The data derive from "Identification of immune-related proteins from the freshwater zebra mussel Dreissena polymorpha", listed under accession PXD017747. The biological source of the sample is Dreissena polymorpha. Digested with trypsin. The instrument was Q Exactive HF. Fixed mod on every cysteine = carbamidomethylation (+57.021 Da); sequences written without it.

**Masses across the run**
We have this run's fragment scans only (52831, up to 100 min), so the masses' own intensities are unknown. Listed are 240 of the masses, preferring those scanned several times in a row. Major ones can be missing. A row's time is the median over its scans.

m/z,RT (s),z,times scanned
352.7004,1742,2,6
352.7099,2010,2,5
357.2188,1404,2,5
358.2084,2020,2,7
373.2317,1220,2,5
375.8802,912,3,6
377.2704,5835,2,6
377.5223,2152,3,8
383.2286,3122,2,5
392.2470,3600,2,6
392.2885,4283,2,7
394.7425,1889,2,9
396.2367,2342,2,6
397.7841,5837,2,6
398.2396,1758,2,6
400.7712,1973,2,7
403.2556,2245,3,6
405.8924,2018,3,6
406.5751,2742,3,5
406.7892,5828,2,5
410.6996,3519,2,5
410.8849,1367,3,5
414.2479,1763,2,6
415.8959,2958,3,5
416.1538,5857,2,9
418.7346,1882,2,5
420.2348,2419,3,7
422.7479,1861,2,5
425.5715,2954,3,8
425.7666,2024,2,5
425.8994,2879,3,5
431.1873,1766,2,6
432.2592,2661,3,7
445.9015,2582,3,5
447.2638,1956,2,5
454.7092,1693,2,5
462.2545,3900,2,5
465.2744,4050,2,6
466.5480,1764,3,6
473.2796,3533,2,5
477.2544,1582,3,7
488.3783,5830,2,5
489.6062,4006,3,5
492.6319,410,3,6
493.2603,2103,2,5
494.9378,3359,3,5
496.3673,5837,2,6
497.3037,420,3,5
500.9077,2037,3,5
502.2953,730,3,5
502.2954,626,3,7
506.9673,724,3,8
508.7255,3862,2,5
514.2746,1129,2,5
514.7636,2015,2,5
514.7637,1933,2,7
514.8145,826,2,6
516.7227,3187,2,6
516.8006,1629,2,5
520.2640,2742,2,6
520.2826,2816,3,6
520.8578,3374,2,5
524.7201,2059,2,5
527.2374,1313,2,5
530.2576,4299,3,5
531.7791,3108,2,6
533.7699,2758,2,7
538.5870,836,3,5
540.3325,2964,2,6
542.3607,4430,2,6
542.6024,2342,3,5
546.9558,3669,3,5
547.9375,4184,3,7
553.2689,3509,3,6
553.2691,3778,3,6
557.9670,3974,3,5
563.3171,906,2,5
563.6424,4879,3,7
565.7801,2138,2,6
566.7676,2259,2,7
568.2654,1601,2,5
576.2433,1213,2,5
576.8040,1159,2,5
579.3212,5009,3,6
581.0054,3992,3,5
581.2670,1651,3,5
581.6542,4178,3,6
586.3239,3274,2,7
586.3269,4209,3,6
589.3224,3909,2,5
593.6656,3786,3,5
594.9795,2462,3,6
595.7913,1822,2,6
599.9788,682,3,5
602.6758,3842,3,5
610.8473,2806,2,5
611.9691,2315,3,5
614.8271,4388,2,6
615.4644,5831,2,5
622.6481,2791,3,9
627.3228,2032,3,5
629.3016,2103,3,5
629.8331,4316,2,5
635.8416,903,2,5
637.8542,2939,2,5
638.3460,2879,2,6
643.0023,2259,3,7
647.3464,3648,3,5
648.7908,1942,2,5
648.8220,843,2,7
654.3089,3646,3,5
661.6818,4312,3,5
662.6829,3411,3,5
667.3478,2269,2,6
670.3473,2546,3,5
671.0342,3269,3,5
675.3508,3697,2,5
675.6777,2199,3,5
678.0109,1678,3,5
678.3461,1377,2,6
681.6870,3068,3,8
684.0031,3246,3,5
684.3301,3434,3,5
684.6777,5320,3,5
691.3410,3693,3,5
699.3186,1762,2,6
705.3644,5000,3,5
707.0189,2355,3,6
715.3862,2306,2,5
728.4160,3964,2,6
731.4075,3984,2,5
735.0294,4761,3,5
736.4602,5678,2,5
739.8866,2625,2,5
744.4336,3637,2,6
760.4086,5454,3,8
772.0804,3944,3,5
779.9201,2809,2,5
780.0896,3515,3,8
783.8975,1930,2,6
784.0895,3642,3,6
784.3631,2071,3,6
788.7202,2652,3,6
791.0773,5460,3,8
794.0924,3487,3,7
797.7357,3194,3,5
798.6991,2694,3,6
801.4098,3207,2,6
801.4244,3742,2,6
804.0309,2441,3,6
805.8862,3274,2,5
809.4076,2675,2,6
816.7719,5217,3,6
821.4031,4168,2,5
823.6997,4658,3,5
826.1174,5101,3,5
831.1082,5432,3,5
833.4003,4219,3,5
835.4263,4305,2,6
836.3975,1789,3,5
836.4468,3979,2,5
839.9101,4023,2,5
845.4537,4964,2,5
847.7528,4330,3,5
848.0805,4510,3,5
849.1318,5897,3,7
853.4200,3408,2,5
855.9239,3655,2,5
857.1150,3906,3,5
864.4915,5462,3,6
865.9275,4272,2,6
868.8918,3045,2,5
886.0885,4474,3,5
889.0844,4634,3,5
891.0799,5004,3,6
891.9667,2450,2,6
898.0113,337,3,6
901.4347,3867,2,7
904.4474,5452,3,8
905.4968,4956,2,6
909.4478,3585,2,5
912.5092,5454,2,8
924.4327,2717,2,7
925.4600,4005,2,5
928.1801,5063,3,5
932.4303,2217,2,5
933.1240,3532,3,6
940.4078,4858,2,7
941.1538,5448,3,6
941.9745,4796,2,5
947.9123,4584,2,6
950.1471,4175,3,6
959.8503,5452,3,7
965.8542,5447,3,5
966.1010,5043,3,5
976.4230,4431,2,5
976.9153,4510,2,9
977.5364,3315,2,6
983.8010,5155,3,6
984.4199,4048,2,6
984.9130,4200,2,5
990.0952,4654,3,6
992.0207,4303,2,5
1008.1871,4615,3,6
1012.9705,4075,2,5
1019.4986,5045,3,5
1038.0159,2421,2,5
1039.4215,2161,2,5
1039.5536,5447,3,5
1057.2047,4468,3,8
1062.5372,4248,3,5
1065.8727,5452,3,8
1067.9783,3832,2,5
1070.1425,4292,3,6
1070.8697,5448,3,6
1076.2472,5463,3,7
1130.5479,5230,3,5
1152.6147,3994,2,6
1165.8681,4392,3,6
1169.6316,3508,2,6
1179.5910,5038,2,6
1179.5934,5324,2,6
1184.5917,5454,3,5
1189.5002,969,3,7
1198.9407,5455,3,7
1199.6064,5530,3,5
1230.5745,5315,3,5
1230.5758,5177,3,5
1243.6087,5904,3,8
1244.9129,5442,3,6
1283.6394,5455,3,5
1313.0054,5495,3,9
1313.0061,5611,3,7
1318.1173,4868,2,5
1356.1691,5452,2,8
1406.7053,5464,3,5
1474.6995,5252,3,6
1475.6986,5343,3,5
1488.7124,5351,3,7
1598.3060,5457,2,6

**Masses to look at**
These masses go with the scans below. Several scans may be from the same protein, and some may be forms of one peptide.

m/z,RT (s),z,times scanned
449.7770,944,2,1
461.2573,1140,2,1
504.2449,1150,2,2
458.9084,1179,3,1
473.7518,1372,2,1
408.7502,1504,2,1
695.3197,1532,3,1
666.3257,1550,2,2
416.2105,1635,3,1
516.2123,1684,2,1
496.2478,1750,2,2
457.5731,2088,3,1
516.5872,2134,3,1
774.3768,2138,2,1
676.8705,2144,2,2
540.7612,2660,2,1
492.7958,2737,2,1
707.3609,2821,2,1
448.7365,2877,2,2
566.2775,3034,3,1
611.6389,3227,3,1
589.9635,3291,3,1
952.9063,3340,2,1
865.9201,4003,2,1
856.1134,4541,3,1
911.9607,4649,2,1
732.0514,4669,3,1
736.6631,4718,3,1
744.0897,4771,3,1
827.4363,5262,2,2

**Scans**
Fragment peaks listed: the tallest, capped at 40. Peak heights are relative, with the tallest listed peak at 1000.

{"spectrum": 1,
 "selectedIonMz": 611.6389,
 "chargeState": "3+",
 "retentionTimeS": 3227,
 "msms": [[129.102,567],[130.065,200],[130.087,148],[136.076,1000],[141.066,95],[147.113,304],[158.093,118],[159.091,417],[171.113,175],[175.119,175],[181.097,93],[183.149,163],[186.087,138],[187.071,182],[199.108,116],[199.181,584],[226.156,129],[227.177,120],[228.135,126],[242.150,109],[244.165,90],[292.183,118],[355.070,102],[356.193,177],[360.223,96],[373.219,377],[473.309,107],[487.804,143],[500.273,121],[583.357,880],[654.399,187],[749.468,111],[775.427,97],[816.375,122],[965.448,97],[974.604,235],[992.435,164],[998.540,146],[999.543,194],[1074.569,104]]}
Fragment matches: no ion series assigned
Top hit: unidentified

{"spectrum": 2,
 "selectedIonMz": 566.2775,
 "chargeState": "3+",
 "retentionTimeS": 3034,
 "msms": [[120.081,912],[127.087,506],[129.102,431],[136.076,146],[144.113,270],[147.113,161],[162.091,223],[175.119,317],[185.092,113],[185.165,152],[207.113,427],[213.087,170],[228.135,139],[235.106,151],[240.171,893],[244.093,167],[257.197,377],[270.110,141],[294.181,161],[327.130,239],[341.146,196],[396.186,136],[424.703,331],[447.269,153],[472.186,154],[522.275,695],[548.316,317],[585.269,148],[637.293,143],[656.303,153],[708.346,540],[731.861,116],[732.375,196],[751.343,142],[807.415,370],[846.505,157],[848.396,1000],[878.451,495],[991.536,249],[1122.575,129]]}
Fragment matches:
ion	m/z
F immonium	120.081
y6	708.346
y8	878.451
a2	207.113
y7	807.415
y1	175.119
y5	548.316
y9	991.536
internal-PDGA	341.146
internal-DGA	244.093
internal-PDGAM	472.186
y4	447.269
b2	235.106
internal-PDGAML	585.269
internal-PDG	270.110
y10	1122.575
y14++	731.861
Top hit: FSPDGAMLAVCTGSKR
Match confidence: 99%
Alternatives: none

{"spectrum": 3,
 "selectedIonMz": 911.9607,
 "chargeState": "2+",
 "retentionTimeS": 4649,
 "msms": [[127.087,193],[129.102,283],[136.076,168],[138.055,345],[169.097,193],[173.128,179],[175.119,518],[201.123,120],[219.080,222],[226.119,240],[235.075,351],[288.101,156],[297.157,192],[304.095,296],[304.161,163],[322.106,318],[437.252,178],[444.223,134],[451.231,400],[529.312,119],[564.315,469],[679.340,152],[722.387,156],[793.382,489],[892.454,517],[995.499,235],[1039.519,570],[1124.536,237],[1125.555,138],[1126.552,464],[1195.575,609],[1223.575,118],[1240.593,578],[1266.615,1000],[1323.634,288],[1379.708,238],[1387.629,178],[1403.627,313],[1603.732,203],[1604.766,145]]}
Fragment matches:
ion	m/z
y11	1266.615
y10	1195.575
y1	175.119
internal-AGP	226.119
y12	1379.708
y9	1124.536
y8	995.499
internal-AGPA	297.157
y3	437.252
Y immonium	136.076
y6	722.387
b5	444.223
Top hit: FAGPAIAAECIGLDVYR
Match confidence: 99%
Alternatives: none

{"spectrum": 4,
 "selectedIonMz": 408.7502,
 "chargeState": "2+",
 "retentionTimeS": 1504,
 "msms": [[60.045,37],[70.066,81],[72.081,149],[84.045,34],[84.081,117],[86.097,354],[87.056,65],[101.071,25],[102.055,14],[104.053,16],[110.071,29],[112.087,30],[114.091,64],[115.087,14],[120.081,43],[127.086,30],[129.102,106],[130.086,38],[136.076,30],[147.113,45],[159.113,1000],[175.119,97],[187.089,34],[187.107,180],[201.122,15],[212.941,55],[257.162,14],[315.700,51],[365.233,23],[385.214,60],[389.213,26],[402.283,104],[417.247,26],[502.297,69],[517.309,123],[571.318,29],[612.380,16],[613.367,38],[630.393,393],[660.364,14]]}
Fragment matches:
ion	m/z
a2	159.113
y5	630.393
L/I immonium	86.097
b2	187.107
V immonium	72.081
y4	517.309
K-NH3 immonium	84.081
y1-H2O	129.102
y3	402.283
y5++	315.700
y1	147.113
y5-NH3	613.367
y1-NH3	130.086
a1	60.045
R-NH3 immonium	112.087
b5	571.318
y6++	365.233
y5-H2O	612.380
Top hit: SVLDRVK
Match confidence: 99%
Alternatives: none

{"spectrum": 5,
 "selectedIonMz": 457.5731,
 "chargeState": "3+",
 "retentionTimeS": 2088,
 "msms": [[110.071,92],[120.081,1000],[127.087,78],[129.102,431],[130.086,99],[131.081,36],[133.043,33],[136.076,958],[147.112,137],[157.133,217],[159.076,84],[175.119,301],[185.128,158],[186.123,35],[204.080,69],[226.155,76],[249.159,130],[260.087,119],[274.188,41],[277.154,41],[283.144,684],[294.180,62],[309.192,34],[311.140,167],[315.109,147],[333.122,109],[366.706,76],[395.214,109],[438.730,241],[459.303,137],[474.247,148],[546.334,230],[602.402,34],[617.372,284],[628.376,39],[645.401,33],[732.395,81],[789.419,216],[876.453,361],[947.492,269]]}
Fragment matches:
ion	m/z
F immonium	120.081
Y immonium	136.076
a2	283.144
y9	876.453
y1	175.119
y6	617.372
y10	947.492
y9++	438.730
y5	546.334
internal-IA-CO	157.133
y8	789.419
b2	311.140
internal-IA	185.128
y10++	474.247
y4	459.303
internal-YI-CO	249.159
internal-SGD	260.087
y8++	395.214
internal-AS	159.076
y7	732.395
y7++	366.706
internal-YI	277.154
y2	274.188
internal-AS-CO	131.081
internal-GK	186.123
y6++	309.192
Top hit: FYIASGDASGKVR
Match confidence: 99%
Alternatives: none

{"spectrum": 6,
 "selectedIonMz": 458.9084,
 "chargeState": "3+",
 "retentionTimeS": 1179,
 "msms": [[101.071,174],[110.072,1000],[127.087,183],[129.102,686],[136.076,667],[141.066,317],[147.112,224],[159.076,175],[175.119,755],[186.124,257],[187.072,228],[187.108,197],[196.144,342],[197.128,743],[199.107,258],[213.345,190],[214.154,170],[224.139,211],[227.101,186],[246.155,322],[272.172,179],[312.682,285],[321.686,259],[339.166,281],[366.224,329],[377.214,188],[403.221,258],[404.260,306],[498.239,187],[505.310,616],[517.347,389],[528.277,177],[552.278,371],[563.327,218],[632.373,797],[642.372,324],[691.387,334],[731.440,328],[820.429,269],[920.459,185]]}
Fragment matches:
ion	m/z
H immonium	110.072
y1-H2O	129.102
Y immonium	136.076
y4	505.310
b5-H2O	552.278
y5	642.372
y3	404.260
y5-H2O++	312.682
b3-NH3	339.166
y5++	321.686
y6++	403.221
y1	147.112
b2-H2O	224.139
y7	920.459
a1	101.071
a2	214.154
Top hit: QLNVDYHTTRK
Match confidence: 99%
Alternatives: none

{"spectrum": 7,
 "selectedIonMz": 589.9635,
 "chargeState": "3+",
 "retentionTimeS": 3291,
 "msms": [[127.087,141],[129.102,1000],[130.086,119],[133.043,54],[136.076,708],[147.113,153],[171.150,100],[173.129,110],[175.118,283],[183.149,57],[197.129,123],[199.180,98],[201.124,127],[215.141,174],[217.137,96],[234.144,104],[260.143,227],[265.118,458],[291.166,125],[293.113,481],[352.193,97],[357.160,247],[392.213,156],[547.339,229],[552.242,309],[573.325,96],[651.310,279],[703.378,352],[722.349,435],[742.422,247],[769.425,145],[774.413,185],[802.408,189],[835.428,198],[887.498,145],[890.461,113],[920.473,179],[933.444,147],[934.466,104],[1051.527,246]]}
Fragment matches:
ion	m/z
y1-H2O	129.102
y7	722.349
y5	552.242
y6	651.310
y8	835.428
b8	802.408
a8	774.413
y4	392.213
y1	147.113
b9	933.444
y3	291.166
y1-NH3	130.086
y2	234.144
C(cam) immonium	133.043
Top hit: VKFSPDGAMLAVCTGSK
Match confidence: 99%
Alternatives: none

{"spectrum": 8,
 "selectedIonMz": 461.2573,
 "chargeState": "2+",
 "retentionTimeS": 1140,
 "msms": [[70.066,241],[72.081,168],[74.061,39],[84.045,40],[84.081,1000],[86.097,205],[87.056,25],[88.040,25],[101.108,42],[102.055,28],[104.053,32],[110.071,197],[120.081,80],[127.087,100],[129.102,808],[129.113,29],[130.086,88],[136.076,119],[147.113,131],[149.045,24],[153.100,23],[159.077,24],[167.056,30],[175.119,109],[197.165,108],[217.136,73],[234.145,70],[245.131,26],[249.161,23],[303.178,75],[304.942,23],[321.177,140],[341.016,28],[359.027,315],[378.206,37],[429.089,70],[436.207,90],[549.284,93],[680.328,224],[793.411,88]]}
Fragment matches:
ion	m/z
K-NH3 immonium	84.081
y1-H2O	129.102
y6	680.328
L/I immonium	86.097
y3	321.177
y1	147.113
y5	549.284
y4	436.207
y1-NH3	130.086
y7	793.411
y2	234.145
a1	101.108
M immonium	104.053
D immonium	88.040
Top hit: KIMLDSSK
Match confidence: 99%
Alternatives: none

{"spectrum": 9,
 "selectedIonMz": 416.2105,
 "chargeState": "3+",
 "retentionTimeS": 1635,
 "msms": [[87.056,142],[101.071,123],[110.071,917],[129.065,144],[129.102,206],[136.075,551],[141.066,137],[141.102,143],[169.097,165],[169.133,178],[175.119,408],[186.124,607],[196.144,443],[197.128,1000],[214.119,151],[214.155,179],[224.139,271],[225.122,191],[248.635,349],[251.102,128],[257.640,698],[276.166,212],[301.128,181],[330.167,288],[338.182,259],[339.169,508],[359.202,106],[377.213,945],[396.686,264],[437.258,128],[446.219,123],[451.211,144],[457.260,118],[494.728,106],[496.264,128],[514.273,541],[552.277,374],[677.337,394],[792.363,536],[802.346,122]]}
Compared with scan 6, this peptide measures about 128.09 Da lighter. Shifted by that mass, divided by the ion's charge: scan 6's y3 to 276.166 (y2 here), y4 to 377.213 (y3 here), y5 to 514.273 (y4 here), y5++ to 257.640 (y4++ here), y6++ to 339.169 (y5++ here).
Fragment matches:
ion	m/z
y3	377.213
H immonium	110.071
y4++	257.640
internal-NV-CO	186.124
Y immonium	136.075
y4	514.273
y6	792.363
y5++	339.169
y1	175.119
y5	677.337
b5-H2O	552.277
y4-H2O++	248.635
y5-H2O++	330.167
b2-H2O	224.139
y6++	396.686
b3-H2O	338.182
y2	276.166
b2-NH3	225.122
internal-YH	301.128
a2	214.155
internal-NV	214.119
N immonium	87.056
y4-H2O	496.264
a1	101.071
y7++	446.219
y8-NH3++	494.728
y3-H2O	359.202
Top hit: QLNVDYHTTR
Match confidence: 99%
Alternatives: none

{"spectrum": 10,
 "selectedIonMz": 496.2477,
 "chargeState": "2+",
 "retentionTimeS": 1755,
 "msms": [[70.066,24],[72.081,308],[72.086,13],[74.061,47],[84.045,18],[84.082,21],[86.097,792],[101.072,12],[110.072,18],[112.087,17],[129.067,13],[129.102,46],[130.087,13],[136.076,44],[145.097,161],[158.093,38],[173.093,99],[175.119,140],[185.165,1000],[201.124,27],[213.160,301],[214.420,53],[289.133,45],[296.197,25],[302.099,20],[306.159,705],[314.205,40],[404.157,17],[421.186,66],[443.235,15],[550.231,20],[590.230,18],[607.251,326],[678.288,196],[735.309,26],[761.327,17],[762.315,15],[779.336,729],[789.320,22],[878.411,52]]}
Fragment matches:
ion	m/z
a2	185.165
L/I immonium	86.097
y7	779.336
y2	306.159
y5	607.251
V immonium	72.081
b2	213.160
y6	678.288
internal-TA-CO	145.097
y1	175.119
internal-TA	173.093
y3	421.186
y8	878.411
T immonium	74.061
y2-NH3	289.133
b3	314.205
y1-NH3	158.093
internal-VT	201.124
b3-H2O	296.197
internal-GED	302.099
y4	550.231
E-H2O immonium	84.045
y5-NH3	590.230
y3-NH3	404.157
y7-H2O	761.327
R-NH3 immonium	112.087
y7-NH3	762.315
internal-AG	129.067
internal-AG-CO	101.072
Top hit: LVTAGEDMR
Match confidence: 99%
Alternatives: none

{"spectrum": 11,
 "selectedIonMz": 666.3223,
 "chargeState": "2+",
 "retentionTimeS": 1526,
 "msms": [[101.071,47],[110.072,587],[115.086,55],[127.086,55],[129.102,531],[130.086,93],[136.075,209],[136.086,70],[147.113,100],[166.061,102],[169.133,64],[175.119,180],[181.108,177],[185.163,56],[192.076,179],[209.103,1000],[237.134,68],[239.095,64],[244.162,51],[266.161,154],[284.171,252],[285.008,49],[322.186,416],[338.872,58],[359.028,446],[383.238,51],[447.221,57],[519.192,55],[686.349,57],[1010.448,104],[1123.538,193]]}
Fragment matches:
ion	m/z
b2	209.103
H immonium	110.072
y1-H2O	129.102
b3	322.186
y2	284.171
Y immonium	136.075
y9	1123.538
a2	181.108
y2-H2O	266.161
y8	1010.448
y1	147.113
y1-NH3	130.086
internal-VH	237.134
y3	383.238
Top hit: AHLYEGYDVHK
Match confidence: 99%
Alternatives: none

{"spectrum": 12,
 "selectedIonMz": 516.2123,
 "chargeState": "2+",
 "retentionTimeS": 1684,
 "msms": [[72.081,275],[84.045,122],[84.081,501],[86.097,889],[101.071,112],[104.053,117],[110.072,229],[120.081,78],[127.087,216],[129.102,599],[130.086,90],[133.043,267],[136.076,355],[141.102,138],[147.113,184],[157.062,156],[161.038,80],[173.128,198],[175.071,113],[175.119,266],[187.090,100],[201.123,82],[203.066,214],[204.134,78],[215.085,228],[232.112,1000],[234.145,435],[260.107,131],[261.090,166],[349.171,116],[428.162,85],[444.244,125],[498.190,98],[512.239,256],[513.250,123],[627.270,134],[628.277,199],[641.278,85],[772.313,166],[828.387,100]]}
Fragment matches:
ion	m/z
a2	232.112
y1-H2O	129.102
K-NH3 immonium	84.081
y2	234.145
Y immonium	136.076
V immonium	72.081
a1	133.043
y4	512.239
y1	147.113
y6	772.313
b2	260.107
E-H2O immonium	84.045
M immonium	104.053
y3	349.171
y1-NH3	130.086
y5	641.278
Top hit: CVMEYDSK
Match confidence: 99%
Alternatives: none

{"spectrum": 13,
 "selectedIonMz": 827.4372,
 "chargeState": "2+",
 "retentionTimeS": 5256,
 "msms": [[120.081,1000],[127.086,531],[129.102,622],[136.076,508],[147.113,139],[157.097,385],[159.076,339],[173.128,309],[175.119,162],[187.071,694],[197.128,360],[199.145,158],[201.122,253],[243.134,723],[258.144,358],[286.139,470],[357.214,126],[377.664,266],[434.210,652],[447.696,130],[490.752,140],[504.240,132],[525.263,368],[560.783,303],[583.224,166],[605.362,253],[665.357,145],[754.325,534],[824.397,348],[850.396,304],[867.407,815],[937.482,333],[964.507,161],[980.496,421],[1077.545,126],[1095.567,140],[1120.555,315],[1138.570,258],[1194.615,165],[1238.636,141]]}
Fragment matches:
ion	m/z
b7	867.407
y2-H2O	243.134
b7++	434.210
b6	754.325
internal-VGE	286.139
b8	980.496
b9-H2O++	525.263
internal-SAV	258.144
b10-H2O	1120.555
b7-NH3	850.396
b10-H2O++	560.783
b10	1138.570
b5	583.224
b8++	490.752
internal-SAVV	357.214
Top hit: AHDMQK(carb)LISAVVGEL
Match confidence: 40%
Alternatives: none

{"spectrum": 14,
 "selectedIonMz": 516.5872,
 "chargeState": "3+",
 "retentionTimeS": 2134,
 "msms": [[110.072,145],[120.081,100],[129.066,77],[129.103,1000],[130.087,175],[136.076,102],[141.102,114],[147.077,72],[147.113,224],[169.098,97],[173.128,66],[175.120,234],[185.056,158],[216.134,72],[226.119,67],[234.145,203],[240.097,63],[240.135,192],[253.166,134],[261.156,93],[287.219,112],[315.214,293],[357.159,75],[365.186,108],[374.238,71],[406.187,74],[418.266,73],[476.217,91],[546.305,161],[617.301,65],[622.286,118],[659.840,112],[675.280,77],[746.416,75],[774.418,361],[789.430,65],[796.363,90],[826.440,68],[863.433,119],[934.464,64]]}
Fragment matches:
ion	m/z
y1-H2O	129.103
y1	147.113
y2	234.145
y1-NH3	130.087
y5	622.286
y12++	659.840
y3	365.186
y4-NH3	476.217
b8-NH3	796.363
y2-H2O	216.134
Top hit: DNGVRPSSLEQMSK
Match confidence: 90%
Alternatives: none

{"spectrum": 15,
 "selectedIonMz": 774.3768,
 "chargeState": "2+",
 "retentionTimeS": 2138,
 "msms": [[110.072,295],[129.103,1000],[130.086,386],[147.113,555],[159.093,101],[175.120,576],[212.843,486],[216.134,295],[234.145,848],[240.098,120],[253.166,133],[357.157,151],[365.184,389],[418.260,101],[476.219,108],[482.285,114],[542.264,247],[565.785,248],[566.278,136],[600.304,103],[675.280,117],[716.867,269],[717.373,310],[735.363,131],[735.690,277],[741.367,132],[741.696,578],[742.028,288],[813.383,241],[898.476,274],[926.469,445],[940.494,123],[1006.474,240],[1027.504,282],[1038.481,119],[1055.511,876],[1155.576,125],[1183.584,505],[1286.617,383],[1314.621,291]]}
The same neutral mass as scan 14, in a different charge state and at about the same time. Recurring here: that scan's y1, y2 and y3.
Fragment matches:
ion	m/z
y1-H2O	129.103
b10	1055.511
y2	234.145
y1	147.113
b11	1183.584
b9	926.469
y3	365.184
y1-NH3	130.086
a12	1286.617
y6-H2O	717.373
y2-H2O	216.134
b12	1314.621
a9	898.476
y13++	716.867
b5	542.264
b8	813.383
y9	1006.474
y6	735.363
a11	1155.576
b10-NH3	1038.481
y4-NH3	476.219
Top hit: DNGVRPSSLEQMSK
Match confidence: 99%
Alternatives: none

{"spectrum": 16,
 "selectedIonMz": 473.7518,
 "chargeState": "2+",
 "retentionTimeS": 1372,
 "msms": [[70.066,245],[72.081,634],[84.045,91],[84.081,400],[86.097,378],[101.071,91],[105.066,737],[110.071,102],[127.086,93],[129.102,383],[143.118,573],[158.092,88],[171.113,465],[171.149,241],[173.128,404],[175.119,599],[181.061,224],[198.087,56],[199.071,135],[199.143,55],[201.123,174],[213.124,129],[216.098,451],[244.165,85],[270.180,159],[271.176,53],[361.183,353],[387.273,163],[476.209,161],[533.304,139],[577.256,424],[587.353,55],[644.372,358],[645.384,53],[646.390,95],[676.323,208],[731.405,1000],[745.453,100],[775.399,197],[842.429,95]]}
Fragment matches:
ion	m/z
y7	731.405
V immonium	72.081
y1	175.119
b2	216.098
L/I immonium	86.097
y6	644.372
y3	387.273
b2-NH3	199.071
y8-NH3	842.429
E-H2O immonium	84.045
Q immonium	101.071
y1-NH3	158.092
b2-H2O	198.087
y5	587.353
y2-NH3	271.176
Top hit: SQSGAEVLR
Match confidence: 99%
Alternatives: none

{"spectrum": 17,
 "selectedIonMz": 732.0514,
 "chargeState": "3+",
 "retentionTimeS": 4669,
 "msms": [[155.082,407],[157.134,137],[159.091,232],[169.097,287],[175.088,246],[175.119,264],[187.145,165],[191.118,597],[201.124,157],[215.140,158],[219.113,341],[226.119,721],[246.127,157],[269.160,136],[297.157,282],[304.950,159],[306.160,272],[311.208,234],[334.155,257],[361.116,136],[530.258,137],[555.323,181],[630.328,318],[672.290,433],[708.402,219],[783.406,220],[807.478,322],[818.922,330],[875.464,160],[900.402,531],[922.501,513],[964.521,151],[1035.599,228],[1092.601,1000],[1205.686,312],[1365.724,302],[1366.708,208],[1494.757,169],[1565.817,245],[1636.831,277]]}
Fragment matches:
ion	m/z
y9	1092.601
internal-AGP	226.119
a2	191.118
y7	922.501
internal-GP	155.082
b2	219.113
y14++	818.922
y6	807.478
y10	1205.686
y11	1365.724
internal-PA	169.097
internal-AGPA	297.157
y14	1636.831
y13	1565.817
y8	1035.599
y13++	783.406
y5	708.402
y12	1494.757
y15++	875.464
internal-AEC	361.116
Top hit: FAGPAIAAECIGLDVYRLEK with an M+1 precursor
Match confidence: 99%
Alternatives: none

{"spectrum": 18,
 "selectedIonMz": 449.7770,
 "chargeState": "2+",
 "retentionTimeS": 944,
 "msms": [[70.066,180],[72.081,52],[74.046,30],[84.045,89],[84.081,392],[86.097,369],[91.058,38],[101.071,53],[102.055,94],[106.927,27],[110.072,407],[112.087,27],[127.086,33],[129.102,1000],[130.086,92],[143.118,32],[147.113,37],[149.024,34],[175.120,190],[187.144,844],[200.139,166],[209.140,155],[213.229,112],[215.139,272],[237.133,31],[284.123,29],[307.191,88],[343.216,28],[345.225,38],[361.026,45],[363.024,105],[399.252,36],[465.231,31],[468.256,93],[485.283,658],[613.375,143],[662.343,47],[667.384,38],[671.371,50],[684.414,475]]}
Fragment matches:
ion	m/z
a2	187.144
y4	485.283
y6	684.414
K-NH3 immonium	84.081
L/I immonium	86.097
b2	215.139
y1	175.120
P immonium	70.066
internal-AK	200.139
y5	613.375
y4-NH3	468.256
y5++	307.191
V immonium	72.081
y6-NH3	667.384
y7++	399.252
R-NH3 immonium	112.087
Top hit: TLAKPNVR
Match confidence: 90%
Alternatives: none

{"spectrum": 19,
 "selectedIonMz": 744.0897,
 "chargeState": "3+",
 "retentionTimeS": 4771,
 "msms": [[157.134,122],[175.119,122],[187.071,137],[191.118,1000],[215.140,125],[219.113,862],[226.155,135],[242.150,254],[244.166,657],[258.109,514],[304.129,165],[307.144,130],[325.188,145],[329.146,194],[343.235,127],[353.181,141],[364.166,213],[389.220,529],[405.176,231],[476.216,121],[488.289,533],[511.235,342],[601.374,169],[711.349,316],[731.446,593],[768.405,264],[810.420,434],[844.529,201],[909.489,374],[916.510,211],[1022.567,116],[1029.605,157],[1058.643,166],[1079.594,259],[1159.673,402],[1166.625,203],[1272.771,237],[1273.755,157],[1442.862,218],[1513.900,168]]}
Fragment matches:
ion	m/z
a2	191.118
b2	219.113
y2	244.166
y6	731.446
internal-PYKV	488.289
internal-PYK	389.220
internal-AAD	258.109
y10	1159.673
internal-IQ	242.150
b4	405.176
y13	1442.862
y7	844.529
internal-AADA	329.146
y14	1513.900
internal-AD	187.071
y2-H2O	226.155
y3	343.235
internal-LT	215.140
b5	476.216
Top hit: FAADAIQAGLLTDVLPYKVPK
Match confidence: 99%
Alternatives: none

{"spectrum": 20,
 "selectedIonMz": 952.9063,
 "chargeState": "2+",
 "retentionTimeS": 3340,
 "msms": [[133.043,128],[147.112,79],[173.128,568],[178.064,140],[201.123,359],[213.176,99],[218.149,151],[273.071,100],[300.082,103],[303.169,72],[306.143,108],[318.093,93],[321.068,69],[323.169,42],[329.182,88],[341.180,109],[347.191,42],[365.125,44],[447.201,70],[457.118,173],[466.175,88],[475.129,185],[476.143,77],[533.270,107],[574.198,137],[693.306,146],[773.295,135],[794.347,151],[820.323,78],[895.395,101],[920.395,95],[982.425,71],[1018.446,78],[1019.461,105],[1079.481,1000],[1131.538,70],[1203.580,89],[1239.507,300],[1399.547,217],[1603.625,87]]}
Fragment matches:
ion	m/z
y9	1079.481
a2	173.128
b2	201.123
y10	1239.507
y11	1399.547
y2	218.149
y6	794.347
y5	693.306
C(cam) immonium	133.043
b4-H2O	341.180
internal-TGF	306.143
y4	533.270
y7	895.395
y3-H2O	329.182
internal-TGFC	466.175
y13	1603.625
y1	147.112
y8	982.425
internal-CC	321.068
internal-GFC	365.125
y3	347.191
Top hit: TVTGFCCPSTTCWEAK
Match confidence: 99%
Alternatives: none

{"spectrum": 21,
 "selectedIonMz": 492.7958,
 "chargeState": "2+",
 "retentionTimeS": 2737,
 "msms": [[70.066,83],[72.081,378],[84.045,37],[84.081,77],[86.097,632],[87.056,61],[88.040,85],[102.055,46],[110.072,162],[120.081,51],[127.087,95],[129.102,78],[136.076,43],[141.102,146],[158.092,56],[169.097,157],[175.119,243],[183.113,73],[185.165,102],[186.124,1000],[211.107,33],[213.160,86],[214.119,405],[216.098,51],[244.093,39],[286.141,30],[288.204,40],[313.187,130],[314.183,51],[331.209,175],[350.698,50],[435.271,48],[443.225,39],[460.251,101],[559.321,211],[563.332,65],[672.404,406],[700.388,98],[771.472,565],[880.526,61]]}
Fragment matches:
ion	m/z
a2	186.124
L/I immonium	86.097
y7	771.472
y6	672.404
b2	214.119
V immonium	72.081
y1	175.119
y5	559.321
y3	331.209
b3	313.187
internal-VL-CO	185.165
y4	460.251
internal-VL	213.160
a1	87.056
y1-NH3	158.092
y3-NH3	314.183
E immonium	102.055
y4-NH3	443.225
E-H2O immonium	84.045
internal-VEG	286.141
Top hit: NVVLVEGVR
Match confidence: 99%
Alternatives: none

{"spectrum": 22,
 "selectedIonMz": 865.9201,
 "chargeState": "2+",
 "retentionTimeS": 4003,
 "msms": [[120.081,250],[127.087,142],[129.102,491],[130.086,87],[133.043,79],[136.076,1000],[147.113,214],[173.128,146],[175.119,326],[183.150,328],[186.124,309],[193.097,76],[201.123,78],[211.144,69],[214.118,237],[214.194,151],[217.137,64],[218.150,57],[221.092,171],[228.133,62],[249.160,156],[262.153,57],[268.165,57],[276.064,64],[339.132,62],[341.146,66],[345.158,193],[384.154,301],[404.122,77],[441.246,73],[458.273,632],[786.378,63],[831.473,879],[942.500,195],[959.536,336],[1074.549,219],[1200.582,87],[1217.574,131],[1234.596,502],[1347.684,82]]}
Fragment matches:
ion	m/z
Y immonium	136.076
y7	831.473
y4	458.273
y10	1234.596
y8	959.536
internal-LP-CO	183.150
y1	175.119
b3	384.154
y9	1074.549
y8-NH3	942.500
b2	221.092
y10-NH3	1217.574
y11	1347.684
C(cam) immonium	133.043
internal-CDQ	404.122
a2	193.097
y4-NH3	441.246
internal-LP	211.144
internal-DQP	341.146
internal-CD	276.064
y2	262.153
Top hit: GYYICDQPYLPVSR
Match confidence: 90%
Alternatives: none

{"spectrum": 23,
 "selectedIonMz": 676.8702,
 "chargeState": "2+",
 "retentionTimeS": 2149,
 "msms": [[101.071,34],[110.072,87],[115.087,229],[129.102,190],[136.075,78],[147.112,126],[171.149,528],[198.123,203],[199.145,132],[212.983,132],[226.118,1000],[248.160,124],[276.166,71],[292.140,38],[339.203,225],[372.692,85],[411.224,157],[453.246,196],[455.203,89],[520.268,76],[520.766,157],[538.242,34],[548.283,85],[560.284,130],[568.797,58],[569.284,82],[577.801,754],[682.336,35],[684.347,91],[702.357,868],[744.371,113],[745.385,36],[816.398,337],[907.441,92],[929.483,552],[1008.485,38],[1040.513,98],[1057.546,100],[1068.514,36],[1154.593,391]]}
Fragment matches: no ion series assigned
Top hit: no peptide assigned

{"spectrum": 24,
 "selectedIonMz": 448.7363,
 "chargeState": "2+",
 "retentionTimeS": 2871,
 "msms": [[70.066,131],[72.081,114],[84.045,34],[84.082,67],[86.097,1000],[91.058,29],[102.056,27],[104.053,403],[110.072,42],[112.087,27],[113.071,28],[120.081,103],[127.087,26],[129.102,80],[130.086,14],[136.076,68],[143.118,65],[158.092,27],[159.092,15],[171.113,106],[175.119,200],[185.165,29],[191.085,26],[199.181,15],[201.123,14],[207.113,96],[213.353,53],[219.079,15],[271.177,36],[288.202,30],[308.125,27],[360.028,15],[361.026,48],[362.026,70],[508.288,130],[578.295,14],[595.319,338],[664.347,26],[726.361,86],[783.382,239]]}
Fragment matches:
ion	m/z
L/I immonium	86.097
M immonium	104.053
y5	595.319
y7	783.382
y1	175.119
y4	508.288
b2	171.113
y6	726.361
Y immonium	136.076
a2	143.118
y2-NH3	271.177
y2	288.202
internal-SGY	308.125
R-NH3 immonium	112.087
y1-NH3	158.092
internal-MS-CO	191.085
internal-MS	219.079
y5-NH3	578.295
Top hit: LGMSGYLR
Match confidence: 99%
Alternatives: none

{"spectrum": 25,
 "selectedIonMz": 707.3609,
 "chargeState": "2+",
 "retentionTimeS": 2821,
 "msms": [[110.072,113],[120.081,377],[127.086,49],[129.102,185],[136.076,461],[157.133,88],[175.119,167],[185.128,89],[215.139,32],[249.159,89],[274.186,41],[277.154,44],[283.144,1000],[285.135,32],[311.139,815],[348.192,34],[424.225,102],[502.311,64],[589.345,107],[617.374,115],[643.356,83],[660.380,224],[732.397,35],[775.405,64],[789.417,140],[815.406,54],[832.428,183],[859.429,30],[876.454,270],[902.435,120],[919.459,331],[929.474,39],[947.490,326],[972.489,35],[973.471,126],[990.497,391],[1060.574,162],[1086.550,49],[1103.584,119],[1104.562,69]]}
Relative to scan 5, this peptide measures about 43.01 Da heavier. Shared peaks include scan 5's b2, y1 and y2. Shifted by that mass: scan 5's y4 to 502.311, y5 to 589.345, y6 to 660.380, y7 to 775.405, y8 to 832.428.
Fragment matches:
ion	m/z
a2	283.144
b2	311.139
Y immonium	136.076
y10	990.497
F immonium	120.081
y9	919.459
y6	660.380
y8	832.428
y1	175.119
y10-NH3	973.471
y9-NH3	902.435
y11	1103.584
y5	589.345
b3	424.225
internal-IA	185.128
internal-YI-CO	249.159
internal-IA-CO	157.133
y6-NH3	643.356
y7	775.405
y4	502.311
y8-NH3	815.406
y11-NH3	1086.550
internal-YI	277.154
y2	274.186
y10-H2O	972.489
internal-YIA	348.192
Top hit: FYIASGDASGK(carb)VR
Match confidence: 85%
Alternatives: none

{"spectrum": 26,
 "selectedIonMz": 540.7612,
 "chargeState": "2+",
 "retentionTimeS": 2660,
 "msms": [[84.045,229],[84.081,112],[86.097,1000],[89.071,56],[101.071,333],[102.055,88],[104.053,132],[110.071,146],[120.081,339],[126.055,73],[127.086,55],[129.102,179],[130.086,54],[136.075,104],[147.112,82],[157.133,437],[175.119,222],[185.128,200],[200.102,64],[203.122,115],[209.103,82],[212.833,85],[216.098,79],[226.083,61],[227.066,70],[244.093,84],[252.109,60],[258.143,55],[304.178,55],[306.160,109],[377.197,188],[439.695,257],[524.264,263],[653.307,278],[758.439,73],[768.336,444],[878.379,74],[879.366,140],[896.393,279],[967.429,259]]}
Fragment matches:
ion	m/z
L/I immonium	86.097
y6	768.336
a2	157.133
F immonium	120.081
Q immonium	101.071
y7	896.393
y5	653.307
y4	524.264
y8	967.429
y7-H2O++	439.695
E-H2O immonium	84.045
y1	175.119
b2	185.128
y3	377.197
y7-NH3	879.366
M immonium	104.053
y2	306.160
E immonium	102.055
internal-QD	244.093
internal-QD-CO	216.098
y7-H2O	878.379
internal-AQ	200.102
Top hit: LAQDEFAMR
Match confidence: 99%
Alternatives: none

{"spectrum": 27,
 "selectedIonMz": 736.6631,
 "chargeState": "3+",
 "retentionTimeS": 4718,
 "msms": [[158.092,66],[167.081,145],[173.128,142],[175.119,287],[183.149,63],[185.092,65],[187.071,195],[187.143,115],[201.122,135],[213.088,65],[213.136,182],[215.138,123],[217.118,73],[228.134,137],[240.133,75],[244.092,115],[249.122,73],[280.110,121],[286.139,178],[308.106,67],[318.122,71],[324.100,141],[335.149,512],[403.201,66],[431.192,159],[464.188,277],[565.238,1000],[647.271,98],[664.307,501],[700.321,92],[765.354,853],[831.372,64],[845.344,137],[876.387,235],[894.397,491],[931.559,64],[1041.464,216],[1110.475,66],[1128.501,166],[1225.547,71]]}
Fragment matches:
ion	m/z
y4	565.238
y6	765.354
y2	335.149
y5	664.307
y7	894.397
y1	175.119
y3	464.188
y7-H2O	876.387
y8	1041.464
b2	187.071
b3	286.139
y9	1128.501
b4-H2O	431.192
internal-PS-H2O	167.081
internal-TV-CO	173.128
internal-YC	324.100
internal-LGG	228.134
internal-TV	201.122
internal-CF-CO	280.110
y2-NH3	318.122
y10	1225.547
internal-CF	308.106
y1-NH3	158.092
internal-PS	185.092
Top hit: EGVYCFLGGPSFETVTECR
Match confidence: 99%
Alternatives: none

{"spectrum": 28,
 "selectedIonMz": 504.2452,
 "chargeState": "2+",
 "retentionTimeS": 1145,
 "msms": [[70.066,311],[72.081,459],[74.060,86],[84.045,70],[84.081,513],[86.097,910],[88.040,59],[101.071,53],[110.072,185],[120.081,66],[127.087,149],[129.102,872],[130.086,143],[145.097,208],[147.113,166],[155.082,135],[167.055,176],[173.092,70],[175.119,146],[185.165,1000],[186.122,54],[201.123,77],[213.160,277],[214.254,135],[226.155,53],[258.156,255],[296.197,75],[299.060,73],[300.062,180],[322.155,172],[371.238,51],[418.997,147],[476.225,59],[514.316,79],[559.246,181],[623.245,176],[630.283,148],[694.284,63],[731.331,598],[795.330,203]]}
Against scan 10, this peptide measures about 16.00 Da heavier. Recurring here: scan 10's b2 and y1. Shifted by that mass: scan 10's y2 to 322.155, y5 to 623.245, y6 to 694.284, y7 to 795.330.
Fragment matches:
ion	m/z
a2	185.165
L/I immonium	86.097
y7-CH4SO	731.331
V immonium	72.081
b2	213.160
y2-CH4SO	258.156
y7	795.330
y5-CH4SO	559.246
y5	623.245
y2	322.155
y6-CH4SO	630.283
y1	175.119
T immonium	74.060
b3-H2O	296.197
E-H2O immonium	84.045
y6	694.284
D immonium	88.040
Top hit: LVTAGEDM(ox)R
Match confidence: 99%
Alternatives: none

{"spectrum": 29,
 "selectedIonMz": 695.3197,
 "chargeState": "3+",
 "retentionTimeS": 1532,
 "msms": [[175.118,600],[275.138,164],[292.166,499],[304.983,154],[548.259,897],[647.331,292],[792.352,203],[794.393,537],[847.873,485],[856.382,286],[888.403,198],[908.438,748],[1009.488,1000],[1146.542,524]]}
Fragment matches:
ion	m/z
y8	1009.488
y4	548.259
y7	908.438
y1	175.118
y6	794.393
y9	1146.542
b2	292.166
y5	647.331
b2-NH3	275.138
Top hit: YKQQNM(ox)EHTNFVNCVR
Match confidence: 99%
Alternatives: none

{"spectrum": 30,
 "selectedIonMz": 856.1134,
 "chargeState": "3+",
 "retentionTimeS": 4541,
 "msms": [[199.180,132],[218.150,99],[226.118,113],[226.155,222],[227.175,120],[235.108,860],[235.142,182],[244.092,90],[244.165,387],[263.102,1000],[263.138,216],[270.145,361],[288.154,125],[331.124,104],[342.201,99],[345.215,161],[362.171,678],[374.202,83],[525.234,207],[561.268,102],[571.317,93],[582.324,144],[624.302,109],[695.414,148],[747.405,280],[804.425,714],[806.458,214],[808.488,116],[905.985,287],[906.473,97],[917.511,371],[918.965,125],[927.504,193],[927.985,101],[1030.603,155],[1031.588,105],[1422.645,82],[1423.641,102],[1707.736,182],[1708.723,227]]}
Fragment matches:
ion	m/z
b2	263.102
a2	235.108
y8	804.425
b3	362.171
y2	244.165
y9	917.511
internal-ATP	270.145
y7	747.405
y2-H2O	226.155
internal-VY	263.138
y15++	806.458
b4	525.234
internal-VY-CO	235.142
y3	345.215
y10	1030.603
internal-PKDQL	582.324
internal-LL-CO	199.180
internal-LL	227.175
internal-GPA	226.118
b5	624.302
internal-SQD	331.124
b12 M+1	1423.641
internal-QD	244.092
y7++	374.202
b12	1422.645
Top hit: DFVYVSQDPKDQLLLGPAYATPK with an M+1 precursor
Match confidence: 98%
Alternatives: none

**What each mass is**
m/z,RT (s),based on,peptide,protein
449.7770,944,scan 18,TLAKPNVR,"Trifunctional enzyme subunit beta, mitochondrial (A0A9D3Y8A4)"
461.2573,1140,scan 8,KIMLDSSK,"Trifunctional enzyme subunit beta, mitochondrial (A0A9D3Y8A4)"
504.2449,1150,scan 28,LVTAGEDM(ox)R,Actin-interacting protein 1 (A0A9D4BL51)
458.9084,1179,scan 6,QLNVDYHTTRK,Integral membrane protein 2 (A0A9D4FZT3)
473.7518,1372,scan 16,SQSGAEVLR,Beta-lactamase-related domain-containing protein (A0A9D4KDY5)
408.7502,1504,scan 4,SVLDRVK,Purine nucleoside phosphorylase (A0A9D4JY33)
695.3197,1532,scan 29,YKQQNM(ox)EHTNFVNCVR,Actin-interacting protein 1 (A0A9D4BL51)
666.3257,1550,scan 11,AHLYEGYDVHK,Purine nucleoside phosphorylase (A0A9D4JY33)
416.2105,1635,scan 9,QLNVDYHTTR,Integral membrane protein 2 (A0A9D4FZT3)
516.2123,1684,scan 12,CVMEYDSK,Purine nucleoside phosphorylase (A0A9D4JY33)
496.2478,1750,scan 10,LVTAGEDMR,Actin-interacting protein 1 (A0A9D4BL51)
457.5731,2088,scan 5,FYIASGDASGKVR,Actin-interacting protein 1 (A0A9D4BL51)
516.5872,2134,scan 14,DNGVRPSSLEQMSK,"Trifunctional enzyme subunit beta, mitochondrial (A0A9D3Y8A4)"
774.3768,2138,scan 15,DNGVRPSSLEQMSK,"Trifunctional enzyme subunit beta, mitochondrial (A0A9D3Y8A4)"
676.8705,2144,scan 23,unknown,-
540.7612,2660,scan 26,LAQDEFAMR,"Trifunctional enzyme subunit beta, mitochondrial (A0A9D3Y8A4)"
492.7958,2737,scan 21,NVVLVEGVR,"Trifunctional enzyme subunit beta, mitochondrial (A0A9D3Y8A4)"
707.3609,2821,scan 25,FYIASGDASGK(carb)VR,Actin-interacting protein 1 (A0A9D4BL51)
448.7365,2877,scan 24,LGMSGYLR,Purine nucleoside phosphorylase (A0A9D4JY33)
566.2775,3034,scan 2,FSPDGAMLAVCTGSKR,Actin-interacting protein 1 (A0A9D4BL51)
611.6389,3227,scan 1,unknown,-
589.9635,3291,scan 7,VKFSPDGAMLAVCTGSK,Actin-interacting protein 1 (A0A9D4BL51)
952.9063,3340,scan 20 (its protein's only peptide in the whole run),TVTGFCCPSTTCWEAK,Uncharacterized protein (A0A9D3Y691) (rests on one peptide)
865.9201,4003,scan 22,GYYICDQPYLPVSR,glutamate--tRNA ligase (A0A9D4LF73)
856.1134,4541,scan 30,DFVYVSQDPKDQLLLGPAYATPK with an M+1 precursor,"Trifunctional enzyme subunit beta, mitochondrial (A0A9D3Y8A4)"
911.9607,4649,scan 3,FAGPAIAAECIGLDVYR,Integral membrane protein 2 (A0A9D4FZT3)
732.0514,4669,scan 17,FAGPAIAAECIGLDVYRLEK with an M+1 precursor,Integral membrane protein 2 (A0A9D4FZT3)
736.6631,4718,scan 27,EGVYCFLGGPSFETVTECR,Purine nucleoside phosphorylase (A0A9D4JY33)
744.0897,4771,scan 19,FAADAIQAGLLTDVLPYKVPK,"Trifunctional enzyme subunit beta, mitochondrial (A0A9D3Y8A4)"
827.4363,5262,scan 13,AHDMQK(carb)LISAVVGEL (only a guess),"Purine nucleoside phosphorylase (A0A9D4JY33), if the peptide is right"

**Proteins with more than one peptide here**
- Scans 2, 5, 7, 10, 25, 28 and 29: 5 peptides of Actin-interacting protein 1 (DPMN_067176, A0A9D4BL51). These scans cover residues 72-84, 163-171, 182-197 and 492-509 of its 607 residues.
- Scans 3, 6, 9 and 17: 4 peptides of Integral membrane protein 2 (DPMN_134260, A0A9D4FZT3). These scans cover residues 37-47 and 215-234 of its 266 residues.
- Scans 4, 11, 12, 24 and 27: 5 peptides of Purine nucleoside phosphorylase (DPMN_126390, A0A9D4JY33). These scans cover residues 33-39, 113-123, 209-235 and 273-280 of its 310 residues. Scan 13 may belong here too.
- Scans 8, 14, 15, 18, 19, 21, 26 and 30: 7 peptides of Trifunctional enzyme subunit beta, mitochondrial (DPMN_081058, A0A9D3Y8A4). These scans cover residues 38-54, 174-181, 233-241, 245-265, 273-286 and 334-356 of its 403 residues.